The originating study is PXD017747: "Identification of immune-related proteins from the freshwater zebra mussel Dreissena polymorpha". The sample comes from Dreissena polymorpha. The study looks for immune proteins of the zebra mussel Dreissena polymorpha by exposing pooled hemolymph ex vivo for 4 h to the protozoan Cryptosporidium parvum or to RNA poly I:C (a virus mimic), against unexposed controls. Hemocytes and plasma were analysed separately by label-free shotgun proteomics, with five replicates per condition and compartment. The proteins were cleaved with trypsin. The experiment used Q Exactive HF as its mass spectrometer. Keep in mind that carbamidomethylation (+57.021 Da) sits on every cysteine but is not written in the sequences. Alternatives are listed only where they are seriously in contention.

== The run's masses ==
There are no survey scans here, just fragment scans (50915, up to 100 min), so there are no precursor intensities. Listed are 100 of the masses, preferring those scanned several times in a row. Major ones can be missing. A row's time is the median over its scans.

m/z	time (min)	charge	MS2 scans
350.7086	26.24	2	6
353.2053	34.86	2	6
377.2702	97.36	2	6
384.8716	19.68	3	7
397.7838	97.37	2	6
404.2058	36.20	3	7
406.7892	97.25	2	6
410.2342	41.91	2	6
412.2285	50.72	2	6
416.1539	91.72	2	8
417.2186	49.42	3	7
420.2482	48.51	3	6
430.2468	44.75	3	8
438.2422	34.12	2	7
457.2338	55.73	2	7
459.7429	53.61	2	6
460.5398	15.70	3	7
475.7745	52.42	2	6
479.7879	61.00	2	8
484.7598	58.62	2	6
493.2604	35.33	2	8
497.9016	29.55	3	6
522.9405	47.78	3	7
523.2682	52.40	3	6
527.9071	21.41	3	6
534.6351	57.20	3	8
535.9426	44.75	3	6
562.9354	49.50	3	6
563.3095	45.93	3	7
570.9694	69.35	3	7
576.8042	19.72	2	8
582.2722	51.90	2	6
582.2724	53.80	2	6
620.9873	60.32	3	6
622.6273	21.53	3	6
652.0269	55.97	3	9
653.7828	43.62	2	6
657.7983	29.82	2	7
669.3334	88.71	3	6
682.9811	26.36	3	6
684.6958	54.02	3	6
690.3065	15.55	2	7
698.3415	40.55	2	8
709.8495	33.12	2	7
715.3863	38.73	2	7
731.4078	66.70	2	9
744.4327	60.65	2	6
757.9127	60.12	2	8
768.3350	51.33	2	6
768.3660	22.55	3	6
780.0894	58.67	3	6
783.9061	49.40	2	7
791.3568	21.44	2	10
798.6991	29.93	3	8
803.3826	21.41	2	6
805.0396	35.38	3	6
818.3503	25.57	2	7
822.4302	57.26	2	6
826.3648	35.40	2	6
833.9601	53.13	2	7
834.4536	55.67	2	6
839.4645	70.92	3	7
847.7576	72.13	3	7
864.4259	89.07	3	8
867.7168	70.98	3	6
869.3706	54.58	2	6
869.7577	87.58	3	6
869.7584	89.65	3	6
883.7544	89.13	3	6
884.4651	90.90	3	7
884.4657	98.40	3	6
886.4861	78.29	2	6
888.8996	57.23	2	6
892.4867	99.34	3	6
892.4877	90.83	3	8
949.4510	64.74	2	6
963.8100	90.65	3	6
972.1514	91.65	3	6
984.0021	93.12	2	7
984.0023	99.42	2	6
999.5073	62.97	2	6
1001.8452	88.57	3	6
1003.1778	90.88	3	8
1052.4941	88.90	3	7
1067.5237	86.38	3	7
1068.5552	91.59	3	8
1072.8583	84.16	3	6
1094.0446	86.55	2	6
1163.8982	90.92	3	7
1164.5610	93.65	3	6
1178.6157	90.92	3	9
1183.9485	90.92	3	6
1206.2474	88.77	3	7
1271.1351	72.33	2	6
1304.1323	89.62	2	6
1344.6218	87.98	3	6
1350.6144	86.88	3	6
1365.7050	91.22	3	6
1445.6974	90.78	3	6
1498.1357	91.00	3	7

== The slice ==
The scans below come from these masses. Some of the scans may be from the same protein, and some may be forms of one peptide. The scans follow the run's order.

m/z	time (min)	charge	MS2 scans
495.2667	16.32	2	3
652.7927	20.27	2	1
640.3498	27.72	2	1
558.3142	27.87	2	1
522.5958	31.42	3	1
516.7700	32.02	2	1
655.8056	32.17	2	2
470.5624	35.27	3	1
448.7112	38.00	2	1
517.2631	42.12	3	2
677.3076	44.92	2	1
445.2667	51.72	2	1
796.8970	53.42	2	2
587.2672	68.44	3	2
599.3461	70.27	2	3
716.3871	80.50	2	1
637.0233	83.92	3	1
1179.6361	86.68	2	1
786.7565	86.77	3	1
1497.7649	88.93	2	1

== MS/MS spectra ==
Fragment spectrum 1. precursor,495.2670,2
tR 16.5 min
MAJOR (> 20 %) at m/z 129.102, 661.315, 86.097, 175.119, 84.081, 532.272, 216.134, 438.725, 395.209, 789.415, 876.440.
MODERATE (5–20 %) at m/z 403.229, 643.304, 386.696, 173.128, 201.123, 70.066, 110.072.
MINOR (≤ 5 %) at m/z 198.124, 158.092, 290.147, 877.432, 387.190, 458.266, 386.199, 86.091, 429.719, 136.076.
Peptide call: LSKEEIDR (confident)
Assigned peaks: 661.315: y(5) | 86.097: immonium L/I | 175.119: y(1) | 84.081: immonium K-NH3 | 532.272: y(4) | 216.134: int. SK | 438.725: y(7) 2+ | 395.209: y(6) 2+ | 789.415: y(6) | 876.440: y(7) | 403.229: y(3) | 643.304: y(5)-H2O | 386.696: y(6)-NH3 2+ | 173.128: a(2) | 201.123: b(2) | 198.124: int. SK-H2O | 158.092: y(1)-NH3 | 290.147: y(2) | 387.190: int. KEE | 458.266: b(4) | 429.719: y(7)-H2O 2+

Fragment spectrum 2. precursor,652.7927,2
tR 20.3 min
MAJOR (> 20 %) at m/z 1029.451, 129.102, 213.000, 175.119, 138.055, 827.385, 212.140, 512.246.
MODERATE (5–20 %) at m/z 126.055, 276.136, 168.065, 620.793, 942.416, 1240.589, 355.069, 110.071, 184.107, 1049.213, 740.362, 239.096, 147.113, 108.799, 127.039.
Peptide call: M(ox)KSDSLDSYSR (confident)
Assigned peaks: 1029.451: y(9) | 175.119: y(1) | 827.385: y(7) | 212.140: b(2)-CH4SO | 512.246: y(4) | 276.136: b(2) | 620.793: precursor-CH4SO 2+ | 942.416: y(8) | 740.362: y(6)

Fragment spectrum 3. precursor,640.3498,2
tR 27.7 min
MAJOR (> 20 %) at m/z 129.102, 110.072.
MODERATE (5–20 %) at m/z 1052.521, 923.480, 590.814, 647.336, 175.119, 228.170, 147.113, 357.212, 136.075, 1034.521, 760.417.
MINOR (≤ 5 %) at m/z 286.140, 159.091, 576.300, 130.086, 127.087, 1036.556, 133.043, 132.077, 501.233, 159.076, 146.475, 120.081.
Peptide call: VKEYLATDNVK (confident)
Assigned peaks: 129.102: y(1)-H2O | 1052.521: y(9) | 923.480: y(8) | 590.814: y(10) 2+ | 647.336: y(6) | 228.170: b(2) | 147.113: y(1) | 357.212: b(3) | 136.075: immonium Y | 1034.521: b(9) | 760.417: y(7) | 576.300: y(5) | 130.086: y(1)-NH3

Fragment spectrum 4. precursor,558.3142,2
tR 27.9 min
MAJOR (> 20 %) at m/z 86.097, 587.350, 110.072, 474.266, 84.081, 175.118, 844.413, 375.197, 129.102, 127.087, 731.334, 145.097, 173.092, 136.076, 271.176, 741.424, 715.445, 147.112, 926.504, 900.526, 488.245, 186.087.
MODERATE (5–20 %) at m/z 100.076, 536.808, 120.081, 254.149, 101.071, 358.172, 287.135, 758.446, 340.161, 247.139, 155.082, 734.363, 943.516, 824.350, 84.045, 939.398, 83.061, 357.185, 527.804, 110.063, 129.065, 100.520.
Peptide call: ATGQK(carb)LVAER (leaning)
Assigned peaks: 86.097: immonium L/I | 587.350: y(5) | 474.266: y(4) | 175.118: y(1) | 375.197: y(3) | 145.097: a(2) | 173.092: b(2) | 741.424: b(7) | 926.504: y(8)-NH3 | 186.087: int. GQ | 101.071: immonium Q | 358.172: b(4) | 287.135: y(2)-NH3 | 758.446: y(6) | 340.161: b(4)-H2O | 155.082: b(2)-H2O | 84.045: immonium E-H2O | 357.185: y(3)-H2O

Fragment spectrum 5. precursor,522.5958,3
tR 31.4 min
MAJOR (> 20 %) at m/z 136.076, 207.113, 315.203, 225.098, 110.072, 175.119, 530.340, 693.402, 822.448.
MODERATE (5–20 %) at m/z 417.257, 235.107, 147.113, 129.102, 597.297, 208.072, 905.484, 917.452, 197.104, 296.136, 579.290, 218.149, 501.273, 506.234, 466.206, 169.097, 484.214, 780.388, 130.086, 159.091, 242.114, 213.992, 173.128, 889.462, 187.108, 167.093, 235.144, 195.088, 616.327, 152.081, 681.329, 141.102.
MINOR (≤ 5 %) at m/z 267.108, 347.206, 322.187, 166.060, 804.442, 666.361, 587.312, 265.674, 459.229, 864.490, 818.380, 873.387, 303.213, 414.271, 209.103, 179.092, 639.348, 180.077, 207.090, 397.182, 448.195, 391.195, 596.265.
Peptide call: SHATSLM(ox)EYINKR (confident)
Assigned peaks: 136.076: immonium Y | 225.098: b(2) | 110.072: immonium H | 175.119: y(1) | 530.340: y(4) | 693.402: y(5) | 822.448: y(6) | 417.257: y(3) | 597.297: b(6) | 905.484: y(7)-CH4SO | 197.104: a(2) | 296.136: b(3) | 579.290: b(6)-H2O | 466.206: b(5)-H2O | 484.214: b(5) | 347.206: y(5) 2+ | 804.442: y(6)-H2O | 265.674: y(4) 2+ | 303.213: y(2) | 209.103: int. HA | 207.090: b(2)-H2O | 397.182: b(4) | 391.195: int. YIN

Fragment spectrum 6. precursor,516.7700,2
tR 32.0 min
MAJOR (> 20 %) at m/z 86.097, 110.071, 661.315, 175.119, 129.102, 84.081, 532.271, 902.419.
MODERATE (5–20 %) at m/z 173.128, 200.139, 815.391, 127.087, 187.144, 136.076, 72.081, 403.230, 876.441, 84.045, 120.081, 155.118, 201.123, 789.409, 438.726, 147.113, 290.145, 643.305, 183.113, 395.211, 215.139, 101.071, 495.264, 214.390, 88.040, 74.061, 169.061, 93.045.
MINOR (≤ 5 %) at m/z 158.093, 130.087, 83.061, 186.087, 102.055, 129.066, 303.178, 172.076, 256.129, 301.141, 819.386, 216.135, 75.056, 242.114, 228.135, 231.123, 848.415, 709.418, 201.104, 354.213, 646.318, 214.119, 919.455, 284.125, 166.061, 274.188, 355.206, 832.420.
Compared with scan 1, the neutral mass is about 43.01 Da heavier. Shared peaks include that scan's b(2), y(1), y(2), y(3), y(4) and y(5). Shifted by that mass: that scan's y(6) to 832.420, y(7) to 919.455.
Peptide call: LSK(carb)EEIDR (tentative) or (carb)-LSKEEIDR (doubtful)
The doubt is over which residue is modified.
Assigned peaks for the leading candidate: 86.097: immonium L/I | 661.315: y(5) | 175.119: y(1) | 532.271: y(4) | 902.419: y(7)-NH3 | 173.128: a(2) | 815.391: y(6)-NH3 | 403.230: y(3) | 84.045: immonium E-H2O | 201.123: b(2) | 290.145: y(2) | 643.305: y(5)-H2O | 183.113: b(2)-H2O | 88.040: immonium D | 158.093: y(1)-NH3 | 102.055: immonium E | 354.213: b(3)-H2O | 919.455: y(7) | 832.420: y(6)

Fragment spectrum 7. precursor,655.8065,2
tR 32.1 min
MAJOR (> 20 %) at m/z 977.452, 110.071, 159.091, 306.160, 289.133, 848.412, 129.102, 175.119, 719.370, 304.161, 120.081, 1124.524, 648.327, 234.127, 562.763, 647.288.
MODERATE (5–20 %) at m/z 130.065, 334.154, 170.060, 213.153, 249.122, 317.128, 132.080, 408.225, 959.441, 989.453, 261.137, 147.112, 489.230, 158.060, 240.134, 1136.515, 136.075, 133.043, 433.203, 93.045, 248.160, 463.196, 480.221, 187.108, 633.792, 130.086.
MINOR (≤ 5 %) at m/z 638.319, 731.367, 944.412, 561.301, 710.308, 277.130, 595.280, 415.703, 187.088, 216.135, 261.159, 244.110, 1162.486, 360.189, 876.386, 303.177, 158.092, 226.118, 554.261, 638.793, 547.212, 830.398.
Peptide call: WFEEASKEER (confident)
Assigned peaks: 977.452: y(8) | 159.091: immonium W | 306.160: a(2) | 848.412: y(7) | 175.119: y(1) | 719.370: y(6) | 304.161: y(2) | 120.081: immonium F | 1124.524: y(9) | 648.327: y(5) | 562.763: y(9) 2+ | 647.288: precursor-NH3 2+ | 334.154: b(2) | 959.441: y(8)-H2O | 489.230: y(8) 2+ | 433.203: y(3) | 463.196: b(3) | 480.221: y(8)-H2O 2+ | 561.301: y(4) | 415.703: y(7)-H2O 2+ | 216.135: int. SK | 360.189: y(6) 2+ | 158.092: y(1)-NH3 | 830.398: y(7)-H2O

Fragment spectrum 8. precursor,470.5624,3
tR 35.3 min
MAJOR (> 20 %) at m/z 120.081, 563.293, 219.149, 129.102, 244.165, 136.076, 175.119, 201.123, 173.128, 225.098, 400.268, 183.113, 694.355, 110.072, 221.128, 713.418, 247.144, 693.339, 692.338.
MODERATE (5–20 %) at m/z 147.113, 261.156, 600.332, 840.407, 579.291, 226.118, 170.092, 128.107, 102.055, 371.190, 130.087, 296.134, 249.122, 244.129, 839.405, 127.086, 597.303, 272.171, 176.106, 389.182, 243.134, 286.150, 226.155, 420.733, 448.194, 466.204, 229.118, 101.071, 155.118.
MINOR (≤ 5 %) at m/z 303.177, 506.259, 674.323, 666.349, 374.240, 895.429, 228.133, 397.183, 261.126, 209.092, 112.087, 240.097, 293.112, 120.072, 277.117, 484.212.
Relative to scan 5, the neutral mass is about 156.10 Da lighter. The peaks in common include that scan's b(2), b(3), b(4), b(5) and b(6). Shifted by that mass: scan 5's y(2) to 147.113 (y(1) here), y(3) to 261.156 (y(2) here), y(4) to 374.240 (y(3) here), y(6) to 666.349 (y(5) here).
Peptide call: SHATSLM(ox)EYINK (confident)
Assigned peaks: 129.102: y(1)-H2O | 136.076: immonium Y | 225.098: b(2) | 110.072: immonium H | 147.113: y(1) | 261.156: y(2) | 579.291: b(6)-H2O | 102.055: immonium E | 130.087: y(1)-NH3 | 296.134: b(3) | 244.129: y(2)-NH3 | 597.303: b(6) | 466.204: b(5)-H2O | 666.349: y(5) | 374.240: y(3) | 397.183: b(4) | 484.212: b(5)

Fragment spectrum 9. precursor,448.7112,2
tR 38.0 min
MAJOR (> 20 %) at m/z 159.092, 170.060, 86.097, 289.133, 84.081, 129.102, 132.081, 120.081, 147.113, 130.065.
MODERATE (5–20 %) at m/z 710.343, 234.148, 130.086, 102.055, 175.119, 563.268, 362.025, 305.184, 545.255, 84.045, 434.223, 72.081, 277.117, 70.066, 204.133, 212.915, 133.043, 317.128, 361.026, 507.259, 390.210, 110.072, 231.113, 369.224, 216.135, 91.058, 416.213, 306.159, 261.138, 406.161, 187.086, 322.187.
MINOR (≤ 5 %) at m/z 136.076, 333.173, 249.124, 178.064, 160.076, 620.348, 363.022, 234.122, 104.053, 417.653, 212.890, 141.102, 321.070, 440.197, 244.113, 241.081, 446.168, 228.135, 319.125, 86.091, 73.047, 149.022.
Against scan 7, the neutral mass is about 414.19 Da lighter. Shifted by that mass: scan 7's y(4) to 147.113 (y(1) here), y(6) to 305.184 (y(3) here), y(7) to 434.223 (y(4) here), y(8) to 563.268 (y(5) here), y(9) to 710.343 (y(6) here).
Peptide call: WFEEASK (confident)
Assigned peaks: 159.092: immonium W | 84.081: immonium K-NH3 | 129.102: y(1)-H2O | 120.081: immonium F | 147.113: y(1) | 710.343: y(6) | 234.148: y(2) | 130.086: y(1)-NH3 | 102.055: immonium E | 563.268: y(5) | 305.184: y(3) | 545.255: y(5)-H2O | 84.045: immonium E-H2O | 434.223: y(4) | 216.135: y(2)-H2O | 416.213: y(4)-H2O | 306.159: a(2) | 406.161: int. FEE | 440.197: precursor-NH3 2+

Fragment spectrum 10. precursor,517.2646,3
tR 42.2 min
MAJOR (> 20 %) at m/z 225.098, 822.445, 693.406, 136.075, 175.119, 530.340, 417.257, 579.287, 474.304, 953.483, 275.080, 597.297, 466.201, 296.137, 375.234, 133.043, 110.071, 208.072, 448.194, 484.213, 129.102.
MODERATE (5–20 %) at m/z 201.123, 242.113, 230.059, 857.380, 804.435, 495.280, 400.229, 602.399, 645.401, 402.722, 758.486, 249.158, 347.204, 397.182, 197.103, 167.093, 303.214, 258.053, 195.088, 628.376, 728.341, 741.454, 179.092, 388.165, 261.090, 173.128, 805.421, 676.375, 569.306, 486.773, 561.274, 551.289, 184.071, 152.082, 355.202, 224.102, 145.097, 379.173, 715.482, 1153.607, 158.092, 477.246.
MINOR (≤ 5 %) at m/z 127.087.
Against scan 5, this peptide measures about 15.99 Da lighter. Recurring here: scan 5's b(6), y(1), y(2), y(3), y(4), y(5), y(5) 2+ and y(6).
Peptide call: SHATSLMEYINKR (confident)
Assigned peaks: 225.098: b(2) | 822.445: y(6) | 693.406: y(5) | 136.075: immonium Y | 175.119: y(1) | 530.340: y(4) | 417.257: y(3) | 579.287: b(6)-H2O | 953.483: y(7) | 597.297: b(6) | 466.201: b(5)-H2O | 296.137: b(3) | 110.071: immonium H | 484.213: b(5) | 201.123: int. SL | 857.380: b(8) | 804.435: y(6)-H2O | 400.229: y(3)-NH3 | 402.722: y(6)-H2O 2+ | 347.204: y(5) 2+ | 397.182: b(4) | 197.103: a(2) | 303.214: y(2) | 728.341: b(7) | 261.090: int. ME | 173.128: int. SL-CO | 805.421: y(6)-NH3 | 676.375: y(5)-NH3 | 569.306: a(6) | 379.173: b(4)-H2O | 1153.607: y(9) | 158.092: y(1)-NH3 | 477.246: y(7) 2+

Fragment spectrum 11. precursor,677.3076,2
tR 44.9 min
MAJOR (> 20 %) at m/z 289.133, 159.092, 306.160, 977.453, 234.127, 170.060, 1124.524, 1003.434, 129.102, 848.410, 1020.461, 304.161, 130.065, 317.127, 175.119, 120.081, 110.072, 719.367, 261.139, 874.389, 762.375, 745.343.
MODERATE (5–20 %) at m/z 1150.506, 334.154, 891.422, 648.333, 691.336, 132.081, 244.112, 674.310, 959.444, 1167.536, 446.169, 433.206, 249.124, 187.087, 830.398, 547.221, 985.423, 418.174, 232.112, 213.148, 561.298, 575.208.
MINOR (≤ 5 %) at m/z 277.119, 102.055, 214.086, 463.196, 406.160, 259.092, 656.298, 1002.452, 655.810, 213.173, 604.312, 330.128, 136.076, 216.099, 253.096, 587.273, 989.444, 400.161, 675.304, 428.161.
Relative to scan 7, the neutral mass is about 43.00 Da heavier. Recurring here: that scan's b(2), b(3), y(1), y(2) and y(3). Moved by the same mass: that scan's y(4) to 604.312, y(5) to 691.336, y(6) to 762.375, y(7) to 891.422, y(8) to 1020.461.
Peptide call: WFEEASK(carb)EER (fairly confident)
Assigned peaks: 159.092: immonium W | 306.160: a(2) | 1003.434: y(8)-NH3 | 1020.461: y(8) | 304.161: y(2) | 175.119: y(1) | 120.081: immonium F | 874.389: y(7)-NH3 | 762.375: y(6) | 745.343: y(6)-NH3 | 1150.506: y(9)-NH3 | 334.154: b(2) | 891.422: y(7) | 691.336: y(5) | 674.310: y(5)-NH3 | 1167.536: y(9) | 433.206: y(3) | 249.124: int. FE-CO | 277.119: int. FE | 102.055: immonium E | 463.196: b(3) | 406.160: int. FEE | 259.092: int. EE | 1002.452: y(8)-H2O | 604.312: y(4) | 330.128: int. EEA | 587.273: y(4)-NH3

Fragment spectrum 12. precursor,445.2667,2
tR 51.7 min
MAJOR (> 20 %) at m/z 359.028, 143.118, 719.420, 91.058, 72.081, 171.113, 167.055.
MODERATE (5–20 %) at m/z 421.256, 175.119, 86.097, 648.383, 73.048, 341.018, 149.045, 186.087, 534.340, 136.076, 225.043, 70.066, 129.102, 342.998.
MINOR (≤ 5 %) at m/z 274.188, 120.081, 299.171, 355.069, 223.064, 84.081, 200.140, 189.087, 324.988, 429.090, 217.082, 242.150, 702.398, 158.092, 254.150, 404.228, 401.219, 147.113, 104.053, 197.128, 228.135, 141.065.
Peptide call: AVANIFVR (confident)
Assigned peaks: 143.118: a(2) | 719.420: y(6) | 72.081: immonium V | 171.113: b(2) | 421.256: y(3) | 175.119: y(1) | 86.097: immonium L/I | 648.383: y(5) | 186.087: int. AN | 534.340: y(4) | 274.188: y(2) | 120.081: immonium F | 299.171: int. ANI | 200.140: int. NI-CO | 242.150: b(3) | 702.398: y(6)-NH3 | 158.092: y(1)-NH3 | 404.228: y(3)-NH3 | 228.135: int. NI

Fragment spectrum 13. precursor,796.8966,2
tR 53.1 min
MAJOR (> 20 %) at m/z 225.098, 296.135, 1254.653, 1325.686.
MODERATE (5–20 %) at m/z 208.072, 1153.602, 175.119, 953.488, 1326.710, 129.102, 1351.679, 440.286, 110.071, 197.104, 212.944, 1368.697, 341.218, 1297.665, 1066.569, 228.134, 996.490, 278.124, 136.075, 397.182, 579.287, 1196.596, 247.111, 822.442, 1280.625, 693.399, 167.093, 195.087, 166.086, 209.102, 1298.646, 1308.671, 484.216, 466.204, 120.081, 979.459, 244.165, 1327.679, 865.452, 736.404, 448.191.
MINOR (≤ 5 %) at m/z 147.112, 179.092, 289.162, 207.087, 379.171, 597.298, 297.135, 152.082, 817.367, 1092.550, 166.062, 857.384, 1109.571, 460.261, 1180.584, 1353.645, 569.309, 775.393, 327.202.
Relative to scan 10, the neutral mass is about 43.01 Da heavier. Shared peaks include scan 10's b(2), b(3), b(4), b(5), b(6), b(8) and y(1). Shifted by that mass: scan 10's y(3) to 460.261, y(5) to 736.404, y(6) to 865.452, y(7) to 996.490, y(9) to 1196.596.
Peptide call: SHATSLMEYINK(carb)R (fairly confident)
Assigned peaks: 225.098: b(2) | 296.135: b(3) | 175.119: y(1) | 1351.679: y(11)-NH3 | 110.071: immonium H | 197.104: a(2) | 1368.697: y(11) | 1297.665: y(10) | 228.134: int. IN | 996.490: y(7) | 278.124: b(3)-H2O | 136.075: immonium Y | 397.182: b(4) | 579.287: b(6)-H2O | 1196.596: y(9) | 1280.625: y(10)-NH3 | 209.102: int. HA | 484.216: b(5) | 466.204: b(5)-H2O | 979.459: y(7)-NH3 | 865.452: y(6) | 736.404: y(5) | 207.087: b(2)-H2O | 379.171: b(4)-H2O | 597.298: b(6) | 1092.550: y(8)-NH3 | 857.384: b(8) | 1109.571: y(8) | 460.261: y(3)

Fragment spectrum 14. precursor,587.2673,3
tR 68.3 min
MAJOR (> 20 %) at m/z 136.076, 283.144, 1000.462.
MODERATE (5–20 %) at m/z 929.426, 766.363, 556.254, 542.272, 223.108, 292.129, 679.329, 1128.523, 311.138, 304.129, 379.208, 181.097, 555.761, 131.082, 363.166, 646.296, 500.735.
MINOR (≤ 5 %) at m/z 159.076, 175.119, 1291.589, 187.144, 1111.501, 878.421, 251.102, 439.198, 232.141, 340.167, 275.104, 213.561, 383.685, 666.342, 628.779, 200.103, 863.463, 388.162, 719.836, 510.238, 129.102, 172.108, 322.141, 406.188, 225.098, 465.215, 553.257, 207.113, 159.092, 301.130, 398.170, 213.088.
Peptide call: ASYFYQAYSHYFGR (confident)
Assigned peaks: 136.076: immonium Y | 283.144: int. YF-CO | 1000.462: y(8) | 929.426: y(7) | 766.363: y(6) | 556.254: y(9)-NH3 2+ | 542.272: y(4) | 223.108: int. SY-CO | 292.129: int. YQ | 679.329: y(5) | 1128.523: y(9) | 311.138: int. YF | 304.129: b(3)-H2O | 379.208: y(3) | 555.761: y(9)-H2O 2+ | 131.082: a(2) | 363.166: int. YQA | 646.296: y(10) 2+ | 500.735: y(8) 2+ | 159.076: b(2) | 175.119: y(1) | 1291.589: y(10) | 1111.501: y(9)-NH3 | 251.102: int. SY | 439.198: int. FYQ | 232.141: y(2) | 340.167: y(5) 2+ | 383.685: y(6) 2+ | 200.103: int. QA | 388.162: int. YSH | 719.836: y(11) 2+ | 510.238: int. FYQA | 172.108: int. QA-CO | 322.141: b(3) | 225.098: int. SH | 465.215: y(7) 2+ | 301.130: int. HY | 398.170: int. SYF

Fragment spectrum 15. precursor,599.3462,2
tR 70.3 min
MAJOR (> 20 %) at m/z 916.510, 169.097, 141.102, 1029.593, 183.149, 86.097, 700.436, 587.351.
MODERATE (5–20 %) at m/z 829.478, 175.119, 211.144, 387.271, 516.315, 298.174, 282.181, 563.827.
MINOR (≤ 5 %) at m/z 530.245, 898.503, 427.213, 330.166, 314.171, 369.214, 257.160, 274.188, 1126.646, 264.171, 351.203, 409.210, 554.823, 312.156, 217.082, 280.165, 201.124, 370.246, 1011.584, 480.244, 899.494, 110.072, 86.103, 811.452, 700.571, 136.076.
Peptide call: APISELAEIVR (confident)
Assigned peaks: 916.510: y(8) | 169.097: b(2) | 141.102: a(2) | 1029.593: y(9) | 183.149: int. PI-CO | 86.097: immonium L/I | 700.436: y(6) | 587.351: y(5) | 829.478: y(7) | 175.119: y(1) | 211.144: int. PI | 387.271: y(3) | 516.315: y(4) | 298.174: int. PIS | 282.181: b(3) | 563.827: y(10) 2+ | 898.503: y(8)-H2O | 330.166: int. ISE | 314.171: int. ELA | 369.214: b(4) | 257.160: y(2)-NH3 | 274.188: y(2) | 1126.646: y(10) | 264.171: b(3)-H2O | 351.203: b(4)-H2O | 554.823: y(10)-H2O 2+ | 312.156: int. ISE-H2O | 217.082: int. SE | 280.165: int. PIS-H2O | 201.124: int. IS | 370.246: y(3)-NH3 | 1011.584: y(9)-H2O | 480.244: b(5)-H2O

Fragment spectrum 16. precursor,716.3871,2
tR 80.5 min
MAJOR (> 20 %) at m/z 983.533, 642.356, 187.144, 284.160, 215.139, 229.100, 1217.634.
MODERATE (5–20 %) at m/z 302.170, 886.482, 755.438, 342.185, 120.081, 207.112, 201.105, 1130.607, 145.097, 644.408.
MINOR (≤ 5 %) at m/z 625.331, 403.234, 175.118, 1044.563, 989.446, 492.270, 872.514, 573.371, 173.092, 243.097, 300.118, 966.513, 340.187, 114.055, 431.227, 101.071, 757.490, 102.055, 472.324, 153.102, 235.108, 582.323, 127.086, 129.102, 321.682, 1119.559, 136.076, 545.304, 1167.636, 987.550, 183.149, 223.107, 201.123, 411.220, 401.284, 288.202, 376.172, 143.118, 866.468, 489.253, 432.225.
Peptide call: TLSFPMIPLEAGR (leaning)
Assigned peaks: 983.533: y(9) | 642.356: y(6) | 187.144: a(2) | 284.160: b(3)-H2O | 215.139: b(2) | 229.100: int. PM | 1217.634: y(11) | 302.170: b(3) | 886.482: y(8) | 755.438: y(7) | 342.185: int. PMI | 120.081: immonium F | 207.112: int. SF-CO | 201.105: int. PM-CO | 1130.607: y(10) | 625.331: y(6)-NH3 | 175.118: y(1) | 492.270: y(9) 2+ | 966.513: y(9)-NH3 | 340.187: int. PLE | 431.227: b(4)-H2O | 102.055: immonium E | 235.108: int. SF | 321.682: y(6) 2+ | 545.304: y(5) | 201.123: int. LS | 411.220: int. PLEA | 376.172: int. FPM | 489.253: int. FPMI | 432.225: y(4)

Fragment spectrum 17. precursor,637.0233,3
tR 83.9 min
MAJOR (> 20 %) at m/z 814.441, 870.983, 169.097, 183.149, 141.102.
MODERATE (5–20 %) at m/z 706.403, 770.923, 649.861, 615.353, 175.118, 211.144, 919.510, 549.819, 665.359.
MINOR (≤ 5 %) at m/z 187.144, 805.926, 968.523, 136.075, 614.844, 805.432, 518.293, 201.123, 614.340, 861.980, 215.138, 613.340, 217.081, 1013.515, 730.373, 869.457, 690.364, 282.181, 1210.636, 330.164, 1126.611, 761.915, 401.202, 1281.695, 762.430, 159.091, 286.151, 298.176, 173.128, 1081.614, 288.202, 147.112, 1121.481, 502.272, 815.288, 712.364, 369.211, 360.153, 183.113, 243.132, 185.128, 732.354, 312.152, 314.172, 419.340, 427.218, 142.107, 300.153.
Compared with scan 15, the neutral mass is about 711.37 Da heavier. Shared peaks include that scan's b(2), b(3), b(4) and y(1). Shifted by that mass, divided by the ion's charge: scan 15's y(10) 2+ to 919.510 (y(16) 2+ here).
Peptide call: APISELAEIVRDLAQQR (confident)
Assigned peaks: 814.441: y(14) 2+ | 870.983: y(15) 2+ | 169.097: b(2) | 183.149: int. PI-CO | 141.102: a(2) | 706.403: y(12) 2+ | 770.923: y(13) 2+ | 649.861: y(11) 2+ | 615.353: y(5) | 175.118: y(1) | 211.144: int. PI | 919.510: y(16) 2+ | 549.819: y(9) 2+ | 805.926: y(14)-NH3 2+ | 968.523: y(8)-NH3 | 614.844: y(10) 2+ 13C | 805.432: y(14)-H2O 2+ | 201.123: int. IS | 614.340: y(10) 2+ | 861.980: y(15)-H2O 2+ | 215.138: int. EL-CO | 613.340: y(16) 3+ | 217.081: int. SE | 730.373: y(6) | 869.457: y(7)-NH3 | 282.181: b(3) | 1210.636: y(10)-NH3 | 330.164: int. ISE | 761.915: y(13)-H2O 2+ | 401.202: int. SELA | 1281.695: y(11)-NH3 | 286.151: y(2)-NH3 | 298.176: int. PIS | 173.128: int. IS-CO | 1081.614: y(9)-NH3 | 502.272: y(4) | 712.364: y(6)-H2O | 369.211: b(4) | 183.113: int. IS-H2O | 243.132: int. EL | 185.128: int. LA | 312.152: int. ISE-H2O | 314.172: int. ELA | 427.218: int. PISE | 300.153: int. DLA

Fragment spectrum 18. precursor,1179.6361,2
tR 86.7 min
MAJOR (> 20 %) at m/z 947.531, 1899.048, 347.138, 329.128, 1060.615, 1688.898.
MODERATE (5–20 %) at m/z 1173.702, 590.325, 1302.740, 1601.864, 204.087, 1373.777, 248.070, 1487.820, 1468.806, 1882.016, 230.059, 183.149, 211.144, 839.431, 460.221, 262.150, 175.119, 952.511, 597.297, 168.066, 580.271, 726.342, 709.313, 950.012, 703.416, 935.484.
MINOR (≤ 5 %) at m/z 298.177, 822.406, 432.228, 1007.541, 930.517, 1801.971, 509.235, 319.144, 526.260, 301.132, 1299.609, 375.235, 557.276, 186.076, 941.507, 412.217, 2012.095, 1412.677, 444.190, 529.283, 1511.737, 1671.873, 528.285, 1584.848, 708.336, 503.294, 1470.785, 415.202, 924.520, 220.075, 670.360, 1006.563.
Peptide call: CSVLPLSNNAELLPFISQISR (fairly confident)
Assigned peaks: 947.531: y(8) | 1899.048: y(17) | 347.138: b(3) | 329.128: b(3)-H2O | 1060.615: y(9) | 1688.898: y(15) | 1173.702: y(10) | 590.325: y(5) | 1302.740: y(11) | 1601.864: y(14) | 1373.777: y(12) | 248.070: b(2) | 1487.820: y(13) | 1882.016: y(17)-NH3 | 230.059: b(2)-H2O | 183.149: int. LP-CO | 211.144: int. LP | 460.221: b(4) | 262.150: y(2) | 175.119: y(1) | 597.297: int. PLSNNA | 950.012: y(17) 2+ | 703.416: y(6) | 298.177: int. PLS | 432.228: a(4) | 1801.971: y(16) | 319.144: a(3) | 526.260: int. PLSNN | 375.235: y(3) | 557.276: b(5) | 941.507: y(17)-NH3 2+ | 412.217: int. PLSN | 529.283: a(5) | 1671.873: y(15)-NH3 | 1584.848: y(14)-NH3 | 503.294: y(4) | 1470.785: y(13)-NH3 | 220.075: a(2) | 670.360: b(6) | 1006.563: y(18) 2+

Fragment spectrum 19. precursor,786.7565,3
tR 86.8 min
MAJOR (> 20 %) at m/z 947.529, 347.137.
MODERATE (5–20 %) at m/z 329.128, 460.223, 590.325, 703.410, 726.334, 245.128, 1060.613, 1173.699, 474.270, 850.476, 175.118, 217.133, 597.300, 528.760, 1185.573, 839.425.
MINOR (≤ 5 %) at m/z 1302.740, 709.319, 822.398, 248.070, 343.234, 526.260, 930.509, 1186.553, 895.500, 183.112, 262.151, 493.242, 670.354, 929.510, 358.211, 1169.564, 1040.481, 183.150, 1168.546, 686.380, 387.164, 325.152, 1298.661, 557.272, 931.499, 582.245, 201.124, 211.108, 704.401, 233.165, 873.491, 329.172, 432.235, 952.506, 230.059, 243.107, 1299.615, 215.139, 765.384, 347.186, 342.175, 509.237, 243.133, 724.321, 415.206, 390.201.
Same neutral mass as scan 18, at another charge and at about the same time. Shared peaks include scan 18's y(1), y(2), y(5), y(6), y(8), y(9), y(10) and y(11).
Peptide call: CSVLPLSNNAELLPFISQISR (confident)
Assigned peaks: 947.529: y(8) | 347.137: b(3) | 329.128: b(3)-H2O | 460.223: b(4) | 590.325: y(5) | 703.410: y(6) | 245.128: int. PF | 1060.613: y(9) | 1173.699: y(10) | 474.270: y(8) 2+ | 850.476: y(7) | 175.118: y(1) | 217.133: int. PF-CO | 597.300: int. PLSNNA | 1302.740: y(11) | 248.070: b(2) | 526.260: int. PLSNN | 930.509: y(8)-NH3 | 183.112: int. LS-H2O | 262.151: y(2) | 670.354: b(6) | 929.510: y(8)-H2O | 358.211: y(3)-NH3 | 686.380: y(6)-NH3 | 387.164: int. SNNA | 557.272: b(5) | 201.124: int. LS | 704.401: y(19) 3+ | 230.059: b(2)-H2O | 215.139: int. EL-CO | 243.133: int. EL

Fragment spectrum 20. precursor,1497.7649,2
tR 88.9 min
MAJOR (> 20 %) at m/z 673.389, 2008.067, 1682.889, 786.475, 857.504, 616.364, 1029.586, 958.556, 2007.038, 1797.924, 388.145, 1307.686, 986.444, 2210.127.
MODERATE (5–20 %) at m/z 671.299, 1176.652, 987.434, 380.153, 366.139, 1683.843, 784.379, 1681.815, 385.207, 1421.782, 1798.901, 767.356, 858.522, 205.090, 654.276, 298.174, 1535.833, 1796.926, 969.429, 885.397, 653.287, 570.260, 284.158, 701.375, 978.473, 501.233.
Peptide call: SPVTGNDISDPIDFN(deam)LMFATAIGPTGTLK isolated at M+1 (tentative) or SPVTGNDISDPIDFNLMFATAIGPTGTLK isolated at M+2 (doubtful)
The extra dalton could be deamidation or an isotope peak.
Assigned peaks for the leading candidate: 673.389: y(7) | 2008.067: y(19) | 1682.889: y(16) | 786.475: y(8) | 857.504: y(9) | 616.364: y(6) | 1029.586: y(11) | 958.556: y(10) | 1797.924: y(17) | 388.145: int. TGND | 1307.686: y(13) | 986.444: b(10) | 2210.127: y(21) | 671.299: b(7) | 1176.652: y(12) | 784.379: b(8) | 385.207: b(4) | 767.356: b(8)-NH3 | 654.276: b(7)-NH3 | 298.174: int. PVT | 1535.833: y(15) | 969.429: b(10)-NH3 | 653.287: b(7)-H2O | 284.158: b(3)

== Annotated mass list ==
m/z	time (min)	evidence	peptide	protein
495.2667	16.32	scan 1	LSKEEIDR	Heat shock protein 70 (A0A9D4BG43)
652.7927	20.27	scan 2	M(ox)KSDSLDSYSR	glutathione transferase (A0A9D4MI44)
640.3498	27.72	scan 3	VKEYLATDNVK	glutathione transferase (A0A9D4MI44)
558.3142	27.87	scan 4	ATGQK(carb)LVAER (uncertain)	glycine--tRNA ligase (A0A9D4C2M6), if the peptide is right
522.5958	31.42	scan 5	SHATSLM(ox)EYINKR	Ferritin (A0A9D4IZ26)
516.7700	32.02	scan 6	LSK(carb)EEIDR (site uncertain)	Heat shock protein 70 (A0A9D4BG43)
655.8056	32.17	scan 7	WFEEASKEER	Ferritin (A0A9D4IZ26)
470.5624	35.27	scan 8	SHATSLM(ox)EYINK	Ferritin (A0A9D4IZ26)
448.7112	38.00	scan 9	WFEEASK	Ferritin (A0A9D4IZ26)
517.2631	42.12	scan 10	SHATSLMEYINKR	Ferritin (A0A9D4IZ26)
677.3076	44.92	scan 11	WFEEASK(carb)EER	Ferritin (A0A9D4IZ26)
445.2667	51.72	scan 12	AVANIFVR	Uncharacterized protein (A0A9D4MV79)
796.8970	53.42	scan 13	SHATSLMEYINK(carb)R	Ferritin (A0A9D4IZ26)
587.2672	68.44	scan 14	ASYFYQAYSHYFGR	Ferritin (A0A9D4IZ26)
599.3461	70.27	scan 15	APISELAEIVR	glycine--tRNA ligase (A0A9D4C2M6)
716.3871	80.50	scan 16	TLSFPMIPLEAGR (uncertain)	-
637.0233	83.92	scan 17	APISELAEIVRDLAQQR	glycine--tRNA ligase (A0A9D4C2M6)
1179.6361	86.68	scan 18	CSVLPLSNNAELLPFISQISR	glycine--tRNA ligase (A0A9D4C2M6)
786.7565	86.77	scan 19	CSVLPLSNNAELLPFISQISR	glycine--tRNA ligase (A0A9D4C2M6)
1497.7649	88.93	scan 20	SPVTGNDISDPIDFN(deam)LMFATAIGPTGTLK isolated at M+1 (uncertain)	glycine--tRNA ligase (A0A9D4C2M6)

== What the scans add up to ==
- Scans 2 and 3: 2 peptides of glutathione transferase (DPMN_000426, A0A9D4MI44). These scans cover residues 144-154 and 168-178 of its 190 residues.
- Scans 5, 7, 8, 9, 10, 11, 13 and 14: 5 peptides of Ferritin (DPMN_167929, A0A9D4IZ26). These scans cover residues 40-53 and 64-86 of its 298 residues.
- Scans 15, 17, 18, 19 and 20: 4 peptides of glycine--tRNA ligase (DPMN_058679, A0A9D4C2M6). These scans cover residues 75-103, 440-460 and 520-536 of its 556 residues. Scan 4 may belong here too.